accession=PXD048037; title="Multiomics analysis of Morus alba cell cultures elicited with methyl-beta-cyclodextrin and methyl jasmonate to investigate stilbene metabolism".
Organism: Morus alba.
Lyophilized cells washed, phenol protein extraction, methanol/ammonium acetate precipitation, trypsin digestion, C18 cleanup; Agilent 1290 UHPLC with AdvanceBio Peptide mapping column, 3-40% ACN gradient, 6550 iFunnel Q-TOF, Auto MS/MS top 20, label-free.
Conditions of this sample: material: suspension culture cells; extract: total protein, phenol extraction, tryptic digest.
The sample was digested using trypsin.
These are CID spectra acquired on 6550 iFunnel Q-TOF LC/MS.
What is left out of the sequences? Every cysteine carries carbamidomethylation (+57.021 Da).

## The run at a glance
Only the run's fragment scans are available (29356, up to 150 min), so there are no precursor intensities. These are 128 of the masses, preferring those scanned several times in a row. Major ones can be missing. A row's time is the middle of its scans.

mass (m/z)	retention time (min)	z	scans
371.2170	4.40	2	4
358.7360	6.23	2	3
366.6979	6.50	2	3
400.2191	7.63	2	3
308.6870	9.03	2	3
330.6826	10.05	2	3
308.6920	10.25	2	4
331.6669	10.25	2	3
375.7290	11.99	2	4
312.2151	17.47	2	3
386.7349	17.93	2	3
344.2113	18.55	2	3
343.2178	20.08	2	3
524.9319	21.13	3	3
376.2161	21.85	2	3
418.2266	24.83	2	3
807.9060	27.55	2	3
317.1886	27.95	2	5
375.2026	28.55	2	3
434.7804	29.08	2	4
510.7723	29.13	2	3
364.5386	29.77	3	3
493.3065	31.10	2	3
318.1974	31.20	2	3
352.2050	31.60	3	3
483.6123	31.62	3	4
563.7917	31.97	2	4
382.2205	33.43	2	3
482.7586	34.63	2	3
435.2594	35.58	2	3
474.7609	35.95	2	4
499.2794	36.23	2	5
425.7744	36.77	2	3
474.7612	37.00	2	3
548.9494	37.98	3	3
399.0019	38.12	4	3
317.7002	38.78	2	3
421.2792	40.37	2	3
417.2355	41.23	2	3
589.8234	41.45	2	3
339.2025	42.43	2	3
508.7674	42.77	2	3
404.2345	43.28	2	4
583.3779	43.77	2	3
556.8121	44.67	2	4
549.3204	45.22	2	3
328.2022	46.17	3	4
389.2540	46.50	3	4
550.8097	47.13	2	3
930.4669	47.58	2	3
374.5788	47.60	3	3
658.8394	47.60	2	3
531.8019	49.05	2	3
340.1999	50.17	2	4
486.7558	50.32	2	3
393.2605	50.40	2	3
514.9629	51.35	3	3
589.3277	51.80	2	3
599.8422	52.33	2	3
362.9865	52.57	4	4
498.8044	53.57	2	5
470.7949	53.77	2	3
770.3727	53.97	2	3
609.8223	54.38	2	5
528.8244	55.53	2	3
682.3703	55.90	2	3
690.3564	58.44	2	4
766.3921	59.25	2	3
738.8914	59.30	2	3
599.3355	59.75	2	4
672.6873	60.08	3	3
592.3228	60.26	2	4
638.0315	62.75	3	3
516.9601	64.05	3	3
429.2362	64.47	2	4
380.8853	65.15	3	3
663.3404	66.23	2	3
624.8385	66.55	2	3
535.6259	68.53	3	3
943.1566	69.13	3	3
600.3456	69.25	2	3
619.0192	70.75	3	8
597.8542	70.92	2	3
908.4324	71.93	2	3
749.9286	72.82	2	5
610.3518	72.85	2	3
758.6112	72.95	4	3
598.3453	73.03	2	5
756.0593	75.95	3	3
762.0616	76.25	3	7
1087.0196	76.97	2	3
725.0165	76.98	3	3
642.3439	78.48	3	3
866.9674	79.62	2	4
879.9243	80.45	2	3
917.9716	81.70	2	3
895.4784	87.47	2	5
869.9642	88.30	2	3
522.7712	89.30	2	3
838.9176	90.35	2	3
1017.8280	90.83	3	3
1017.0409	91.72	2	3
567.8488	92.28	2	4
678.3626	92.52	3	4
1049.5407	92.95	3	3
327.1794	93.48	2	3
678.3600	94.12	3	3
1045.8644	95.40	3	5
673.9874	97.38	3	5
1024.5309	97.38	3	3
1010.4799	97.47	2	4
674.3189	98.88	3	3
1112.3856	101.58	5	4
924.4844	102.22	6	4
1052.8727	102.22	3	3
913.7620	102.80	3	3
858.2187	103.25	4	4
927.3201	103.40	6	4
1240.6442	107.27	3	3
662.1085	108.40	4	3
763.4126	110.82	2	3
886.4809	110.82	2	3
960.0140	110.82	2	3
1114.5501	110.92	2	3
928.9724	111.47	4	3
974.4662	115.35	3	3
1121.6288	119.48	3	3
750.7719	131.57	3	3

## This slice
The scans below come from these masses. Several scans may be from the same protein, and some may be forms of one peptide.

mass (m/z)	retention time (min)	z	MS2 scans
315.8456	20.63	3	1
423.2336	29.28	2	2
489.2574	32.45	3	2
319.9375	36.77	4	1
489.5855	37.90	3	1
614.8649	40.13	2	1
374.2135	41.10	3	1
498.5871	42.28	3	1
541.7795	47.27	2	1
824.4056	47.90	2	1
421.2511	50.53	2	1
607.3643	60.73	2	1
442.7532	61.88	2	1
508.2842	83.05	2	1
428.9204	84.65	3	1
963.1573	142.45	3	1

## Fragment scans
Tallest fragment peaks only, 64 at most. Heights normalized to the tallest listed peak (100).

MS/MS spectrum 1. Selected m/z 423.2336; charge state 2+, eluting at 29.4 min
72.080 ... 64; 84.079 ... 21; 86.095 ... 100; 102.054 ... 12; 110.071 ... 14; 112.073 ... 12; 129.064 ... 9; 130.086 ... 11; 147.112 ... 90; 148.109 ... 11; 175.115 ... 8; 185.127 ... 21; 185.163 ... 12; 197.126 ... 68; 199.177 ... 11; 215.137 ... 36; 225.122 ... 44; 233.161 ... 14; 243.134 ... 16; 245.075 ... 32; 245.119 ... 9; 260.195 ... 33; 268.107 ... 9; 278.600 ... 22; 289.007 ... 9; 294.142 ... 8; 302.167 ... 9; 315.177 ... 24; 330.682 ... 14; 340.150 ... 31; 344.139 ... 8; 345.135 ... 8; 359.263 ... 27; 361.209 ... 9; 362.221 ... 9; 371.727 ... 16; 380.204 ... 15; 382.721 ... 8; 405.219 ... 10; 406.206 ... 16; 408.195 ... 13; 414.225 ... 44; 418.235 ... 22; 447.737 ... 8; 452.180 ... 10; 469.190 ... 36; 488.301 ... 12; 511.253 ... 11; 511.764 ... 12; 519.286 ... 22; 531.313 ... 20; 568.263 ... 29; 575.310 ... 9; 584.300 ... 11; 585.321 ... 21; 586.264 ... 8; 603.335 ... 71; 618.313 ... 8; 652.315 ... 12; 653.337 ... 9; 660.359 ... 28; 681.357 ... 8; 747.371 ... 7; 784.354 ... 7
Best match: EIDEVIK
Estimated confidence: probable, 90%
Also possible: EIDEVLK - outside chance, 5%
Leucine and isoleucine cannot be told apart here.
Peak labels for the leading candidate:
y1: 147.112
y2: 260.195
y3: 359.263
y4: 488.301
y5: 603.335
y5(2+): 302.167
b2: 243.134
b5: 586.264
y1-NH3: 130.086
y5-H2O: 585.321
b2-H2O: 225.122
b3-H2O: 340.150
b4-H2O: 469.190
b5-H2O: 568.263
b6-H2O: 681.357
a1: 102.054
a2: 215.137
prec-H2O(2+): 414.225
int. DE: 245.075
Imm-V: 72.080
Imm-K-NH3: 84.079
Imm-L/I: 86.095

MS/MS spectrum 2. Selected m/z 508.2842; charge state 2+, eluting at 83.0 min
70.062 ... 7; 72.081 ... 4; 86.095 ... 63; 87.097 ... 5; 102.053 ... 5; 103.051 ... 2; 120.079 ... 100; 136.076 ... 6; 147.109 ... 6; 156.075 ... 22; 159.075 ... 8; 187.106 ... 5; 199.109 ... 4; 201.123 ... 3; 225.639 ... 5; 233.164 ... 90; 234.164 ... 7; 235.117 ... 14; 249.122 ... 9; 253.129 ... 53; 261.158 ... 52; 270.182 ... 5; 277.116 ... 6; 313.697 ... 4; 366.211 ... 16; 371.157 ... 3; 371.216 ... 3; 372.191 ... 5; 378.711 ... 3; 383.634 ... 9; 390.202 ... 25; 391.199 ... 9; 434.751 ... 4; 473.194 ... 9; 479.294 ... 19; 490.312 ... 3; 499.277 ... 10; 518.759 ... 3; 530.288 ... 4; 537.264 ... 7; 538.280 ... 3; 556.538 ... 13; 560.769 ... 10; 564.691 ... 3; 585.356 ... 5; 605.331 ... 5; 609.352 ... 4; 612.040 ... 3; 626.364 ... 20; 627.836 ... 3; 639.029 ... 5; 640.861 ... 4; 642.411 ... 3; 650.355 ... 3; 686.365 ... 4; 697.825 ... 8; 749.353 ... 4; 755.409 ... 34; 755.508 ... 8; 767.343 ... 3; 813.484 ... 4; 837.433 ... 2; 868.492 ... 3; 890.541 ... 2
Best match: FLEFILPH
Estimated confidence: secure, 99%
Also possible: nothing close
Peak labels:
y1: 156.075
y2: 253.129
y3: 366.211
y4: 479.294
y5: 626.364
y6: 755.409
y7: 868.492
y7(2+): 434.751
b2: 261.158
b3: 390.202
b4: 537.264
b5: 650.355
y2-H2O: 235.117
b3-H2O: 372.191
a2: 233.164
prec-H2O(2+): 499.277
int. EF-CO: 249.122
int. EF: 277.116
Imm-L/I: 86.095
Imm-F: 120.079
Imm-L/I iso1: 87.097

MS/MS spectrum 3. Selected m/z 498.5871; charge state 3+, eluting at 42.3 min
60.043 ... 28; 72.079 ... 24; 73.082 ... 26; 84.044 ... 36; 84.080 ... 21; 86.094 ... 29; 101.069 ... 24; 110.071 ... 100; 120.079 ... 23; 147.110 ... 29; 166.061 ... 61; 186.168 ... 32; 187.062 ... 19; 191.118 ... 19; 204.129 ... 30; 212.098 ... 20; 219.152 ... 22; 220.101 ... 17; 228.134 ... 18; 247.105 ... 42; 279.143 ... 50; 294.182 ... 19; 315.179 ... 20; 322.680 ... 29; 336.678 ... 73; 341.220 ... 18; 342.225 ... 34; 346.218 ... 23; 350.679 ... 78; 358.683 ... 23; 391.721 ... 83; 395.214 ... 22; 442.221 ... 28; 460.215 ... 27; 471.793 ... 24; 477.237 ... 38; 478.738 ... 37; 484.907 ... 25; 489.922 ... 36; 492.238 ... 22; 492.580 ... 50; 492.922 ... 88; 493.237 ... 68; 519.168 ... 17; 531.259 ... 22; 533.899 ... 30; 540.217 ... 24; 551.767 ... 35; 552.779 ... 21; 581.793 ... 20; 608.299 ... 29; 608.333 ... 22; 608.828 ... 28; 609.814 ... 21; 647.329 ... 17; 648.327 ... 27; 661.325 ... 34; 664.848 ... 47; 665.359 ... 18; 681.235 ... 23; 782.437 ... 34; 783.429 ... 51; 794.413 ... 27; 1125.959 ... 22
Best match: [+27.9949]-HLINGHFVDAASGK
Estimated confidence: probable, 85%
Also possible: nothing close
Peak labels:
y1: 147.110
y7: 647.329
y8: 794.413
y11(2+): 551.767
y12(2+): 608.299
y13(2+): 664.848
b1: 166.061
b2: 279.143
b6(2+): 350.679
b9(2+): 531.259
prec-H2O(3+): 492.580
prec-NH3(3+): 492.922
Imm-S: 60.043
Imm-V: 72.079
Imm-K-NH3: 84.080
Imm-L/I: 86.094
Imm-H: 110.071
Imm-F: 120.079

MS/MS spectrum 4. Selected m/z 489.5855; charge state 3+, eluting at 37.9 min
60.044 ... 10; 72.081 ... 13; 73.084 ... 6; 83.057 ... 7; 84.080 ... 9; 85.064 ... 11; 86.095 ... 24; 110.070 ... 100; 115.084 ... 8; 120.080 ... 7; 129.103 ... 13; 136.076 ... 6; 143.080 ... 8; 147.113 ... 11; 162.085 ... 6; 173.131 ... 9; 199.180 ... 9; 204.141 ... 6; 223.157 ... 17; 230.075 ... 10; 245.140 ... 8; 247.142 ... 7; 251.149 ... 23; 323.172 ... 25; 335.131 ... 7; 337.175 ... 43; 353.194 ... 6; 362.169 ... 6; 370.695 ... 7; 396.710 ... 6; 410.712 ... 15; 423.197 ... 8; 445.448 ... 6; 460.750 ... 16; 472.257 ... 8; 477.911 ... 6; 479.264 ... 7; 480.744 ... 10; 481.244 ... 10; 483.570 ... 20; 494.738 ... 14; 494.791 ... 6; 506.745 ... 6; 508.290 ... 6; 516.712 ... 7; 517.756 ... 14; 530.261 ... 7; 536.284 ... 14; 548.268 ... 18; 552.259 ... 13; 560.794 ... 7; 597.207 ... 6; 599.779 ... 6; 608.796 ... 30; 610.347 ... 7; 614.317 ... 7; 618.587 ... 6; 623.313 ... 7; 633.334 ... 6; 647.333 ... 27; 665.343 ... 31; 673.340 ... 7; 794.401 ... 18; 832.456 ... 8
Compared with scan 3, this peptide measures about 27.00 Da lighter. Recurring here: that scan's y1, y7 and y8. Shifted by that mass, divided by the ion's charge: that scan's b6(2+) to 337.175, b9(2+) to 517.756.
Best match: HLIN[+0.9840]GHFVDAASGK
Estimated confidence: secure, 99%
Also possible: nothing close
Peak labels:
y1: 147.113
y6: 548.268
y7: 647.333
y8: 794.401
y10(2+): 494.738
y11(2+): 552.259
y12(2+): 608.796
y13(2+): 665.343
b2: 251.149
b4: 479.264
b5: 536.284
b6: 673.340
b6(2+): 337.175
b7(2+): 410.712
b9(2+): 517.756
y1-H2O: 129.103
y6-H2O: 530.261
b12-H2O(2+): 623.313
a2: 223.157
a5: 508.290
int. FV: 247.142
int. FVD: 362.169
int. IN[+0.9840]GH: 423.197
Imm-S: 60.044
Imm-V: 72.081
Imm-K-NH3: 84.080
Imm-L/I: 86.095
Imm-H: 110.070
Imm-F: 120.080

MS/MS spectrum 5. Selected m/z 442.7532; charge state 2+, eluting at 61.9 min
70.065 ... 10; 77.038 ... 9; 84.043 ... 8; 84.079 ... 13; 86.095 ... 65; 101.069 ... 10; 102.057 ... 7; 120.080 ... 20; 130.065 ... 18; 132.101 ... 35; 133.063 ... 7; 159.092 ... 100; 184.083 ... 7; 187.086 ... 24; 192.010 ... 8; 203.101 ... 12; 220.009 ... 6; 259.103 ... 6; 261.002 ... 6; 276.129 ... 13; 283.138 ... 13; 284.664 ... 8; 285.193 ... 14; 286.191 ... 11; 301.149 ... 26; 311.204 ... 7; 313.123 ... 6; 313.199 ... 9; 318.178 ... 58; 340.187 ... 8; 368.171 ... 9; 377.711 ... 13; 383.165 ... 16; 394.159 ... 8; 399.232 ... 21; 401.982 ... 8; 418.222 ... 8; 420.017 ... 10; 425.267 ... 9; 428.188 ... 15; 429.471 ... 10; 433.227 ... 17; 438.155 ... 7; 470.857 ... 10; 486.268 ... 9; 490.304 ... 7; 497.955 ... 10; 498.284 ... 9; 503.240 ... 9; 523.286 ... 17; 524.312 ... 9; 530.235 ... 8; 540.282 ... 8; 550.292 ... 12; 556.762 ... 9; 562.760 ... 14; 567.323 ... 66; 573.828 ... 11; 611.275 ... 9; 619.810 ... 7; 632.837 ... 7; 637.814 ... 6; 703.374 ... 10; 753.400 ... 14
Best match: LK[+43.0058]NPAWL
Estimated confidence: favoured, 65%
Also possible: [+43.0058]-LKNPAWL - outside chance, 20%
The peaks do not settle the modification site.
Peak labels for the leading candidate:
y1: 132.101
y2: 318.178
y4: 486.268
b2: 285.193
b3: 399.232
b5: 567.323
b6: 753.400
b5-NH3: 550.292
int. NPA: 283.138
Imm-P: 70.065
Imm-L/I: 86.095
Imm-W: 159.092

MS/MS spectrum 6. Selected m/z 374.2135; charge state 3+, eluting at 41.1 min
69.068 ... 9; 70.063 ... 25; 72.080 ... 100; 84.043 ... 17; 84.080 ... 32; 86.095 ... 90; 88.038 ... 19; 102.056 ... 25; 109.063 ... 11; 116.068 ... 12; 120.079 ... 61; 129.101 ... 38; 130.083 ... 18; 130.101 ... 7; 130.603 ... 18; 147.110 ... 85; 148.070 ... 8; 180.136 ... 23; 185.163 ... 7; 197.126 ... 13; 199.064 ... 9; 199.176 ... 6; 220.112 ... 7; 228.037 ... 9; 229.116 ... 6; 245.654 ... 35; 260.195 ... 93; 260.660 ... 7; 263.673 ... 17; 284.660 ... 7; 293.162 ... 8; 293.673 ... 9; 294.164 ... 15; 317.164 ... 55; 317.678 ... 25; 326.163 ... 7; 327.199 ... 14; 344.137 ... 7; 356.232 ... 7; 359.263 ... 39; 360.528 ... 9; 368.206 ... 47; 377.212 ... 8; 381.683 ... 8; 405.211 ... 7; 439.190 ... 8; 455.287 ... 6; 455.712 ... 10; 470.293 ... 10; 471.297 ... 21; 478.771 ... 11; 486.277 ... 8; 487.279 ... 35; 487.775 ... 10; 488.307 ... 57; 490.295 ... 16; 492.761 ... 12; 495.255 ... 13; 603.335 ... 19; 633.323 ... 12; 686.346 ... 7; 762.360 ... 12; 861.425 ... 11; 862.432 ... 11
Against scan 1, the neutral mass is about 275.17 Da heavier. The peaks in common include that scan's y1, y2, y3, y4 and y5. Shifted by that mass: that scan's b5 to 861.425 (b7 here).
Best match: FKEIDEVIK
Estimated confidence: probable, 90%
Also possible: FKEIDEVLK - outside chance, 5%
Leucine and isoleucine cannot be told apart here.
Peak labels for the leading candidate:
y1: 147.110
y2: 260.195
y2(2+): 130.603
y3: 359.263
y3(2+): 180.136
y4: 488.307
y5: 603.335
y8(2+): 487.279
b3: 405.211
b5: 633.323
b5(2+): 317.164
b6: 762.360
b6(2+): 381.683
b7: 861.425
y1-H2O: 129.101
y1-NH3: 130.083
y4-H2O: 470.293
y5-H2O(2+): 293.162
y8-NH3(2+): 478.771
a3: 377.212
prec-H2O(3+): 368.206
int. ID: 229.116
Imm-V: 72.080
Imm-E-H2O: 84.043
Imm-K-NH3: 84.080
Imm-L/I: 86.095
Imm-D: 88.038
Imm-E: 102.056
Imm-F: 120.079
b7 iso1: 862.432

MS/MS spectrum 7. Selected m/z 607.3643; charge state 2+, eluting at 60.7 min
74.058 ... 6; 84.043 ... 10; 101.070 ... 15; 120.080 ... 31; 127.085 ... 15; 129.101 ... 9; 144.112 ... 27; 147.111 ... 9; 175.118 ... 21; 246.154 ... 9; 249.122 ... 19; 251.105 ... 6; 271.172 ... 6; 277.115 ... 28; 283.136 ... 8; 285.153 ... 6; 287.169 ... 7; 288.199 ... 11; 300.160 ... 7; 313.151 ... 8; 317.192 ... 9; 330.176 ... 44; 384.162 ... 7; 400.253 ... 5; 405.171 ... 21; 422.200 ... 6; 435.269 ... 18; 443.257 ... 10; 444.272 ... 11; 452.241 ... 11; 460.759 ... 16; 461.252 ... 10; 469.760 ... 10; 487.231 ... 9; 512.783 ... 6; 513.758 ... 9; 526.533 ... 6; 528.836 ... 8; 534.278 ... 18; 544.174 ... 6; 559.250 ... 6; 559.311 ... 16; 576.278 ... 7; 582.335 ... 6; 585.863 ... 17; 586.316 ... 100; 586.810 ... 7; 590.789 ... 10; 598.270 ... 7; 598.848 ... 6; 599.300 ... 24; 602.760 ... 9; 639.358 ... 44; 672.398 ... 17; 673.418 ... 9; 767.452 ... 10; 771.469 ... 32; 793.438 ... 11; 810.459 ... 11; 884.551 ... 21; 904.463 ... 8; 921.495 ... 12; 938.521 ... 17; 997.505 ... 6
Best match: TGK[+43.0058]IVLELAAR
Estimated confidence: favoured, 65%
Also possible: [+43.0058]-TGKIVLELAAR - outside chance, 20%
The peaks do not settle the modification site.
Peak labels for the leading candidate:
y1: 175.118
y2: 246.154
y3: 317.192
y5: 559.311
y6: 672.398
y7: 771.469
y8: 884.551
b3: 330.176
b4: 443.257
y3-NH3: 300.160
b3-NH3: 313.151
a1: 74.058
prec-NH3(2+): 598.848
Imm-E-H2O: 84.043

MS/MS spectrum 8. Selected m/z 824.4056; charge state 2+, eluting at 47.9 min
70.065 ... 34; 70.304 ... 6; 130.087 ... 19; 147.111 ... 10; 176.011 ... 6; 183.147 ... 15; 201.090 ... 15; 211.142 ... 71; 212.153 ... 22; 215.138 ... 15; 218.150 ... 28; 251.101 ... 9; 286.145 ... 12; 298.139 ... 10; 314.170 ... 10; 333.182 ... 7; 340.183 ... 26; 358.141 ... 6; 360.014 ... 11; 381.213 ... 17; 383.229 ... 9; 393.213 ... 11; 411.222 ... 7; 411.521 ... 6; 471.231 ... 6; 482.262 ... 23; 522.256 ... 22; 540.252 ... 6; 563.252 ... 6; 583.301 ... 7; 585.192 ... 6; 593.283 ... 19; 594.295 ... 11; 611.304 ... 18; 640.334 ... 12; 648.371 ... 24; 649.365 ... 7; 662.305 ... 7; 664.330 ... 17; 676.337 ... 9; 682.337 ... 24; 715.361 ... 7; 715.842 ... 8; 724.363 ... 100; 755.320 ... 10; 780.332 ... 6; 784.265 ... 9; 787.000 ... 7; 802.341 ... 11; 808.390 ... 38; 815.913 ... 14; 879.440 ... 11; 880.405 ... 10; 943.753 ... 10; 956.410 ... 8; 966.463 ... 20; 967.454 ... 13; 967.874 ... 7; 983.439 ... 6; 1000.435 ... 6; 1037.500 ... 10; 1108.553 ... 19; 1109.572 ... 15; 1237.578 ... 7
Best match: EAPLEAASACPGIYAK
Estimated confidence: secure, 99%
Also possible: nothing close
Peak labels:
y1: 147.111
y2: 218.150
y3: 381.213
y6: 648.371
y7: 808.390
y8: 879.440
y9: 966.463
y10: 1037.500
y11: 1108.553
y12: 1237.578
y14(2+): 724.363
b2: 201.090
b3: 298.139
b4: 411.222
b6: 611.304
b7: 682.337
b10: 1000.435
y1-NH3: 130.087
y14-H2O(2+): 715.361
y14-NH3(2+): 715.842
b4-H2O: 393.213
b5-H2O: 522.256
b6-H2O: 593.283
b7-H2O: 664.330
a4: 383.229
int. PL-CO: 183.147
int. PL: 211.142
int. LEA: 314.170
int. PLE: 340.183
int. PLEAA: 482.262
Imm-P: 70.065

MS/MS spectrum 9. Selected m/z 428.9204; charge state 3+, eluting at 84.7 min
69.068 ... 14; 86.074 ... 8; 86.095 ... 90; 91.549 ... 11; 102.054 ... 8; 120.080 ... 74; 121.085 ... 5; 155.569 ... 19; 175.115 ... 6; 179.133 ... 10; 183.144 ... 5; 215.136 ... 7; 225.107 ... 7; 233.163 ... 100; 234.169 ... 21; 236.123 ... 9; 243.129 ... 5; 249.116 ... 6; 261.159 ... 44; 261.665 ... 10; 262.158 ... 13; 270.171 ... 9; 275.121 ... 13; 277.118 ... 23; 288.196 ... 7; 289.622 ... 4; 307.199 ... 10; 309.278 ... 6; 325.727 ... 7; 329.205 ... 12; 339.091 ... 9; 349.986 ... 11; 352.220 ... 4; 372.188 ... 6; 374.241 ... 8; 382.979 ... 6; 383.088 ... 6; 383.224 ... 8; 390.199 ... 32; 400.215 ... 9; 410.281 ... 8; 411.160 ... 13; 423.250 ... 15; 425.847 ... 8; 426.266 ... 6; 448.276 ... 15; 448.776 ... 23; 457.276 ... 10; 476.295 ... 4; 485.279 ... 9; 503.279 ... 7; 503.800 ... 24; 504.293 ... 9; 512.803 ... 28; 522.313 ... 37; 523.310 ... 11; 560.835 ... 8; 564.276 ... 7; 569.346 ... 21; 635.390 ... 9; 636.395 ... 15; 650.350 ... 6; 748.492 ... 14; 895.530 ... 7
Compared with scan 2, the neutral mass is about 269.19 Da heavier. Recurring here: that scan's b2, b3 and b5. Shifted by that mass, divided by the ion's charge: scan 2's y2 to 522.313 (y4 here), y3 to 635.390 (y5 here), y4 to 748.492 (y6 here), y7(2+) to 569.346 (y9(2+) here).
Best match: FLEFILPHIR
Estimated confidence: secure, 99%
Also possible: nothing close
Peak labels:
y4: 522.313
y4(2+): 261.665
y5: 635.390
y6: 748.492
y7(2+): 448.276
y8(2+): 512.803
y9(2+): 569.346
b2: 261.159
b3: 390.199
b5: 650.350
y8-H2O(2+): 503.800
y8-NH3(2+): 504.293
y9-NH3(2+): 560.835
b3-H2O: 372.188
a2: 233.163
prec-NH3(3+): 423.250
int. EF: 277.118
int. FIL: 374.241
Imm-L/I: 86.095
Imm-E: 102.054
Imm-F: 120.080

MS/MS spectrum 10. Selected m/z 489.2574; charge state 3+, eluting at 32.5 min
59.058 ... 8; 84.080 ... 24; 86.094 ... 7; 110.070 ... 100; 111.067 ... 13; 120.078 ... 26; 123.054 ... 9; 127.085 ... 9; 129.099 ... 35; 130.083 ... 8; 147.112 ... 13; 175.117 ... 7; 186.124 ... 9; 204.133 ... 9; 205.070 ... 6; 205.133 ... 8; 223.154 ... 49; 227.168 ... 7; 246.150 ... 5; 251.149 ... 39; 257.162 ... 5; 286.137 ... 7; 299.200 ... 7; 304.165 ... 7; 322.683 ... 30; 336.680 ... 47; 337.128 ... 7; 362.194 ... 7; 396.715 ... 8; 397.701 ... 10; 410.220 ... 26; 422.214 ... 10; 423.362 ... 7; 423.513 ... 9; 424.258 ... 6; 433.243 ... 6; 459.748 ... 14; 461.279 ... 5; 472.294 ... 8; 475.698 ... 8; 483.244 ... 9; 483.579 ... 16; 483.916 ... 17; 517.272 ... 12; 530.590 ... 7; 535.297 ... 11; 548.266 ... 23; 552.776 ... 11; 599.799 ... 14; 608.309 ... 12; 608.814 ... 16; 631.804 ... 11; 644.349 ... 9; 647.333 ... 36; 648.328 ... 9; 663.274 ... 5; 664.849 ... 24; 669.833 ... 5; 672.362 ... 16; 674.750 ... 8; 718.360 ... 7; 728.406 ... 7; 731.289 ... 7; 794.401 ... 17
Relative to scan 4, the neutral mass is about 0.98 Da lighter. Shared peaks include scan 4's b2, y1, y6, y7 and y8. Shifted by that mass, divided by the ion's charge: scan 4's b5 to 535.297, b6 to 672.362, b6(2+) to 336.680, b7(2+) to 410.220, b9(2+) to 517.272.
Best match: HLINGHFVDAASGK
Estimated confidence: secure, 99%
Also possible: nothing close
Peak labels:
y1: 147.112
y2: 204.133
y5: 433.243
y6: 548.266
y7: 647.333
y8: 794.401
y8(2+): 397.701
y12(2+): 608.309
y13(2+): 664.849
b2: 251.149
b5: 535.297
b6: 672.362
b6(2+): 336.680
b7(2+): 410.220
b8(2+): 459.748
b9(2+): 517.272
b10(2+): 552.776
y2-H2O: 186.124
y12-NH3(2+): 599.799
a2: 223.154
prec-H2O(3+): 483.244
prec-NH3(3+): 483.579
int. VDA: 286.137
int. INGH: 422.214
Imm-K-NH3: 84.080
Imm-L/I: 86.094
Imm-H: 110.070
Imm-F: 120.078
prec-NH3(3+) iso1: 483.916
y12(2+) iso1: 608.814

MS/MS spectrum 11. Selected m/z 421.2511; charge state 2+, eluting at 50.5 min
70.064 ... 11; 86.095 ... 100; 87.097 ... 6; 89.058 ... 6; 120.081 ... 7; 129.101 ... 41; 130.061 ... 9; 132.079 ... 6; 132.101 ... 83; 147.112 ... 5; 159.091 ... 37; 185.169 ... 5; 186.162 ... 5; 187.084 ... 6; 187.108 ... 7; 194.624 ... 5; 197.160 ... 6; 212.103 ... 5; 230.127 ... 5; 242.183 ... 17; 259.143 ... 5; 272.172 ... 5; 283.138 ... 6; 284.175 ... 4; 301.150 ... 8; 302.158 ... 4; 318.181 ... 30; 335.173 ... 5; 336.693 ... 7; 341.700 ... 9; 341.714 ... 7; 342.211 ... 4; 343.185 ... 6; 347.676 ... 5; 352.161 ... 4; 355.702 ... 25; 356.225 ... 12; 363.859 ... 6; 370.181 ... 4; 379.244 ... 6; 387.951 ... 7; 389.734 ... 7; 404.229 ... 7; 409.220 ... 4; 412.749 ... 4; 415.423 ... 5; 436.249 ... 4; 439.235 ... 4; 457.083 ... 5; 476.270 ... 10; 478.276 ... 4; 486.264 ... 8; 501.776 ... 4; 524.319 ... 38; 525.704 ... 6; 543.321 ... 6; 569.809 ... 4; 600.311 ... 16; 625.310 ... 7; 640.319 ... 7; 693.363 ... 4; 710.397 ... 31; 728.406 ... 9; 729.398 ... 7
Best match: LKNPAWL
Estimated confidence: probable, 95%
Also possible: nothing close
Peak labels:
y1: 132.101
y2: 318.181
y4: 486.264
y5: 600.311
y6: 728.406
b2: 242.183
b3: 356.225
b5: 524.319
b6: 710.397
b6(2+): 355.702
b4-NH3: 436.249
b6-NH3: 693.363
int. NP: 212.103
int. NPA: 283.138
Imm-P: 70.064
Imm-L/I: 86.095
Imm-W: 159.091
Imm-L/I iso1: 87.097

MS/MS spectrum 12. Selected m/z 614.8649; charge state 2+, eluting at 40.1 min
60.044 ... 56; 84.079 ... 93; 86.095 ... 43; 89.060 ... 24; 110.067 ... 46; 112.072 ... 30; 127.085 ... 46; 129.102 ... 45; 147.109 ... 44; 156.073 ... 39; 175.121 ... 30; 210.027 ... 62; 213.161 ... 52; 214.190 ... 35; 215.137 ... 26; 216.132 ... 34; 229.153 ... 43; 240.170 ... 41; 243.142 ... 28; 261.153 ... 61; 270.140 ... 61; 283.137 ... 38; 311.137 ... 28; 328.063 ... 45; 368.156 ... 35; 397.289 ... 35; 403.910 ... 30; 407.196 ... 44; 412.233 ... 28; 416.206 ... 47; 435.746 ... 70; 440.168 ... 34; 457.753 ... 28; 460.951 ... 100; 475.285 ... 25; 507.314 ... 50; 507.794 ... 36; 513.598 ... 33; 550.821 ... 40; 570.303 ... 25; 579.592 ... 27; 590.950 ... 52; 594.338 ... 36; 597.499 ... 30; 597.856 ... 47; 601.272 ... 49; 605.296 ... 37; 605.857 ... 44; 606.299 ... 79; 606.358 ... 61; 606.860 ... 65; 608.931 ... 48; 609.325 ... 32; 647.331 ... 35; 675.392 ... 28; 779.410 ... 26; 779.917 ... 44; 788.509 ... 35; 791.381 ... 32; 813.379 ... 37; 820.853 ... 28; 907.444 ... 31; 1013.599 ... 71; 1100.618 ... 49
Best match: KSPQLSLTLNK
Estimated confidence: secure, 99%
Also possible: nothing close
Peak labels:
y1: 147.109
y2: 261.153
y4: 475.285
y6: 675.392
y9: 1013.599
y10: 1100.618
y10(2+): 550.821
b2: 216.132
y1-H2O: 129.102
y2-H2O: 243.142
prec-H2O(2+): 605.857
prec-NH3(2+): 606.358
Imm-S: 60.044
Imm-K-NH3: 84.079
Imm-L/I: 86.095
prec-NH3(2+) iso1: 606.860

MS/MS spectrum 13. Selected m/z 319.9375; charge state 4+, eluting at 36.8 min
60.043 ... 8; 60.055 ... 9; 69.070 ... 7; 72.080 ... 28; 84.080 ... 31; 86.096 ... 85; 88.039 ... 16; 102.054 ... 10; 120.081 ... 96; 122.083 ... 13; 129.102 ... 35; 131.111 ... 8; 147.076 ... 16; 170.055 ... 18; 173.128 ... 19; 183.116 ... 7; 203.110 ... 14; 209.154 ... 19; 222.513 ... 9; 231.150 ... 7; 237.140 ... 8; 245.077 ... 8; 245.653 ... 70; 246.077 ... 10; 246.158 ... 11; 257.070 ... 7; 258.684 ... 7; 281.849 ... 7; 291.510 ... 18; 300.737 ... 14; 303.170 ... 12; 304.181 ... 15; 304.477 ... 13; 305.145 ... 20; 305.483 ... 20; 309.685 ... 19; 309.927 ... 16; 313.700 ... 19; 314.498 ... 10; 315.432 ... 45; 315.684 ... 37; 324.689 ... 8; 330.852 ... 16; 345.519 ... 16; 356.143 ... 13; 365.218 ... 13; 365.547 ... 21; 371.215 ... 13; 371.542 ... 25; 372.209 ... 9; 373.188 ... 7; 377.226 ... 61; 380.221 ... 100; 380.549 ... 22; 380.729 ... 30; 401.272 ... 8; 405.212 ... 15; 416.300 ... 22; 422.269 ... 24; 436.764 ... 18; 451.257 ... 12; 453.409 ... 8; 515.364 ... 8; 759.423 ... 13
Against scan 6, this peptide measures about 156.10 Da heavier. The peaks in common include scan 6's b3. Moved by the same mass: scan 6's y2 to 416.300 (y3 here), y3 to 515.364 (y4 here), y5 to 759.423 (y6 here).
Best match: FKEIDEVIKR
Estimated confidence: probable, 95%
Also possible: nothing close
Peak labels:
y3: 416.300
y4: 515.364
y6: 759.423
y6(2+): 380.221
y7(2+): 436.764
y7(3+): 291.510
y9(3+): 377.226
b3: 405.212
b3(2+): 203.110
y5-H2O(2+): 313.700
y6-H2O(2+): 371.215
prec-H2O(4+): 315.432
prec-NH3(4+): 315.684
int. DE: 245.077
Imm-V: 72.080
Imm-K-NH3: 84.080
Imm-L/I: 86.096
Imm-D: 88.039
Imm-E: 102.054
Imm-F: 120.081

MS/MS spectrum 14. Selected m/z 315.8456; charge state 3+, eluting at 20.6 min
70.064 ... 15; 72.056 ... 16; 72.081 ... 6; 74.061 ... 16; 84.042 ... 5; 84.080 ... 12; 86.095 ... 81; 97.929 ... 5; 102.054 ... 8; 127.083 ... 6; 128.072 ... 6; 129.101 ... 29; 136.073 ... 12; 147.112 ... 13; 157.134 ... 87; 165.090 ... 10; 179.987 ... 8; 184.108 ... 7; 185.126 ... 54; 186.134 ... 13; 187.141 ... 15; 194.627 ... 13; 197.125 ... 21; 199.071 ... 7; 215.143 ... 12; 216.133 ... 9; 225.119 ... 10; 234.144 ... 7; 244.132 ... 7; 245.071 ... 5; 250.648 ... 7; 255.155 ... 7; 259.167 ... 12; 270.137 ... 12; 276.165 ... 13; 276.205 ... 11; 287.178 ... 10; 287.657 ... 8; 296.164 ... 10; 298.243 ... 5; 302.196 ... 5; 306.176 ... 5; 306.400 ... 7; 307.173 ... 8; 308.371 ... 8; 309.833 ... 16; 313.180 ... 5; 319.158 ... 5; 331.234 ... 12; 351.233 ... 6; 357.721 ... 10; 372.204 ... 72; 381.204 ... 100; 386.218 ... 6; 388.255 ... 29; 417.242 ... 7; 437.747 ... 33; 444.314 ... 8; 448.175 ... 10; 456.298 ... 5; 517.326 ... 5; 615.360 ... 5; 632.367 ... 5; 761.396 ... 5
Best match: AIEDEIKK
Estimated confidence: probable, 95%
Also possible: nothing close
Peak labels:
y1: 147.112
y1(2+): 74.061
y4: 517.326
y4(2+): 259.167
y5: 632.367
y6: 761.396
y6(2+): 381.204
y7(2+): 437.747
b2: 185.126
y1-H2O: 129.101
y3-NH3(2+): 186.134
y6-H2O(2+): 372.204
b3-H2O: 296.164
a2: 157.134
Imm-K-NH3: 84.080
Imm-L/I: 86.095
Imm-E: 102.054

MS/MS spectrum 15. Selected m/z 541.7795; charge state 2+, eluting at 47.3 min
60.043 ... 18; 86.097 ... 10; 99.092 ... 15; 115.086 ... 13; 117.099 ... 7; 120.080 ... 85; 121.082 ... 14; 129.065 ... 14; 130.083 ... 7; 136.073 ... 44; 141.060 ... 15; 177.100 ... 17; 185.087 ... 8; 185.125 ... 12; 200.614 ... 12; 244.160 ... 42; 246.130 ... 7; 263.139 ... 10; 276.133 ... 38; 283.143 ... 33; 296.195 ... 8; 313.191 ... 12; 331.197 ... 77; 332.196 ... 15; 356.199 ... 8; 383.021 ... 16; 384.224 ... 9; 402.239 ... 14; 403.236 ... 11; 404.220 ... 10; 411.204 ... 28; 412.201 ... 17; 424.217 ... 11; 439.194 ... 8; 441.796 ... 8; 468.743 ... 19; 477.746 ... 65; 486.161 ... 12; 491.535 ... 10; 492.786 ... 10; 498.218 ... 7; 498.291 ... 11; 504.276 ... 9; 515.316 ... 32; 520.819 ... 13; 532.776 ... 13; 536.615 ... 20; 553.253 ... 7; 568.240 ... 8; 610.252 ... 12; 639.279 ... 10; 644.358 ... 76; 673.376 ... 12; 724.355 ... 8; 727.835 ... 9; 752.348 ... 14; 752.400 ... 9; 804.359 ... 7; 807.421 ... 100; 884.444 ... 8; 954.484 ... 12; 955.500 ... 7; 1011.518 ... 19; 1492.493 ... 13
Best match: AGFYELASPK
Estimated confidence: secure, 99%
Also possible: nothing close
Peak labels:
y3: 331.197
y4: 402.239
y5: 515.316
y6: 644.358
y7: 807.421
y7(2+): 404.220
y8: 954.484
y8(2+): 477.746
y9: 1011.518
b2: 129.065
b3: 276.133
b4: 439.194
b5: 568.240
b7: 752.348
y3-H2O: 313.191
y4-H2O: 384.224
y5-NH3: 498.291
y8-H2O(2+): 468.743
a4: 411.204
prec-H2O(2+): 532.776
Imm-L/I: 86.097
Imm-F: 120.080
Imm-Y: 136.073

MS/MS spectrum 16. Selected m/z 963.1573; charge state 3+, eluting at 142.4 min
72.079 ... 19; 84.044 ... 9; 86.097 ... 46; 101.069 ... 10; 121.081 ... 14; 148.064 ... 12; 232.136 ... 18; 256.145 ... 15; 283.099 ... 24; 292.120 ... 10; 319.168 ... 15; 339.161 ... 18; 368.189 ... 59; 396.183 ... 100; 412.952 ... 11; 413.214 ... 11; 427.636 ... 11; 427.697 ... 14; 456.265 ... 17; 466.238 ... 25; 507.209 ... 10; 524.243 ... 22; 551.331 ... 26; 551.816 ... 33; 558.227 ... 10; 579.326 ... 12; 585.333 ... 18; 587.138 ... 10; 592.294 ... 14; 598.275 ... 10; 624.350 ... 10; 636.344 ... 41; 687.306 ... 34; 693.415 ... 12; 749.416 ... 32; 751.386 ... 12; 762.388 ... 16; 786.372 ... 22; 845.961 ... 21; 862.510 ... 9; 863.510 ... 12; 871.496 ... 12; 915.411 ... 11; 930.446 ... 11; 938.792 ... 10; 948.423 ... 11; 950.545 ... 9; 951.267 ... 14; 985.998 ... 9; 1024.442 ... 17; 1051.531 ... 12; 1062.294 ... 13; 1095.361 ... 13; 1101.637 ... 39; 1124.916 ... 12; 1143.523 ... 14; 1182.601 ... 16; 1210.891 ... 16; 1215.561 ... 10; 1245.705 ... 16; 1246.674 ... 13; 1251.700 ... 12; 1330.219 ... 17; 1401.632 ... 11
Best match: [-17.0265]-QGNIQYVEDIAEGLESGPAALIGLFSGR
Estimated confidence: secure, 99%
Also possible: nothing close
Peak labels:
y2: 232.136
y3: 319.168
y4: 466.238
y5: 579.326
y6: 636.344
y7: 749.416
y8: 862.510
y11: 1101.637
y11(2+): 551.331
y13: 1245.705
y21(2+): 1051.531
y23(2+): 1182.601
b3: 283.099
b4: 396.183
b5: 524.243
b6: 687.306
b7: 786.372
b8: 915.411
b10: 1143.523
b5-NH3: 507.209
a1: 84.044
a4: 368.189
int. GNIQ: 413.214
Imm-V: 72.079
Imm-L/I: 86.097
Imm-Q: 101.069

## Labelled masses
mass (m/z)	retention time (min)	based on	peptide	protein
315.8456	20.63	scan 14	AIEDEIKK	histidinol dehydrogenase (W9RFM1)
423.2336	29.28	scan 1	EIDEVIK	aldehyde dehydrogenase (NAD(+)) (W9RMT5)
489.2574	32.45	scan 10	HLINGHFVDAASGK	aldehyde dehydrogenase (NAD(+)) (W9RMT5)
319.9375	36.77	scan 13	FKEIDEVIKR	aldehyde dehydrogenase (NAD(+)) (W9RMT5)
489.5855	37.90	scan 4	HLIN[+0.9840]GHFVDAASGK	aldehyde dehydrogenase (NAD(+)) (W9RMT5)
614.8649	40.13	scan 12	KSPQLSLTLNK	Protein EXORDIUM (W9R7W8)
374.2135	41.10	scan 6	FKEIDEVIK	aldehyde dehydrogenase (NAD(+)) (W9RMT5)
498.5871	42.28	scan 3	[+27.9949]-HLINGHFVDAASGK	aldehyde dehydrogenase (NAD(+)) (W9RMT5)
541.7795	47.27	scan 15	AGFYELASPK	NADP-dependent alkenal double bond reductase P2 (W9S476)
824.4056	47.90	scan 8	EAPLEAASACPGIYAK	a variant or close relative of Protein EXORDIUM (W9R7W8)
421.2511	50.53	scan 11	LKNPAWL	aldehyde dehydrogenase (NAD(+)) (W9RMT5)
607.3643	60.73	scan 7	TGK[+43.0058]IVLELAAR (site uncertain)	aldehyde dehydrogenase (NAD(+)) (W9RMT5)
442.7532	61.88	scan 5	LK[+43.0058]NPAWL (site uncertain)	aldehyde dehydrogenase (NAD(+)) (W9RMT5)
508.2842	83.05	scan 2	FLEFILPH	NADP-dependent alkenal double bond reductase P2 (W9S476)
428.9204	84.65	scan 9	FLEFILPHIR	NADP-dependent alkenal double bond reductase P2 (W9S476)
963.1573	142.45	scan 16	[-17.0265]-QGNIQYVEDIAEGLESGPAALIGLFSGR	NADP-dependent alkenal double bond reductase P2 (W9S476)

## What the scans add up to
- Scans 1, 3, 4, 5, 6, 7, 10, 11 and 13: 6 peptides of aldehyde dehydrogenase (NAD(+)) (L484_014994, W9RMT5, Morus notabilis). These scans cover residues 68-81, 294-304, 455-464 and 540-546 of its 546 residues.
- Scans 2, 9, 15 and 16: 4 peptides of NADP-dependent alkenal double bond reductase P2 (L484_020362, W9S476, Morus notabilis). These scans cover residues 144-153 and 295-332 of its 344 residues.
- Scans 8 and 12: 2 peptides of Protein EXORDIUM (L484_012731, W9R7W8, Morus notabilis) or of its close relatives.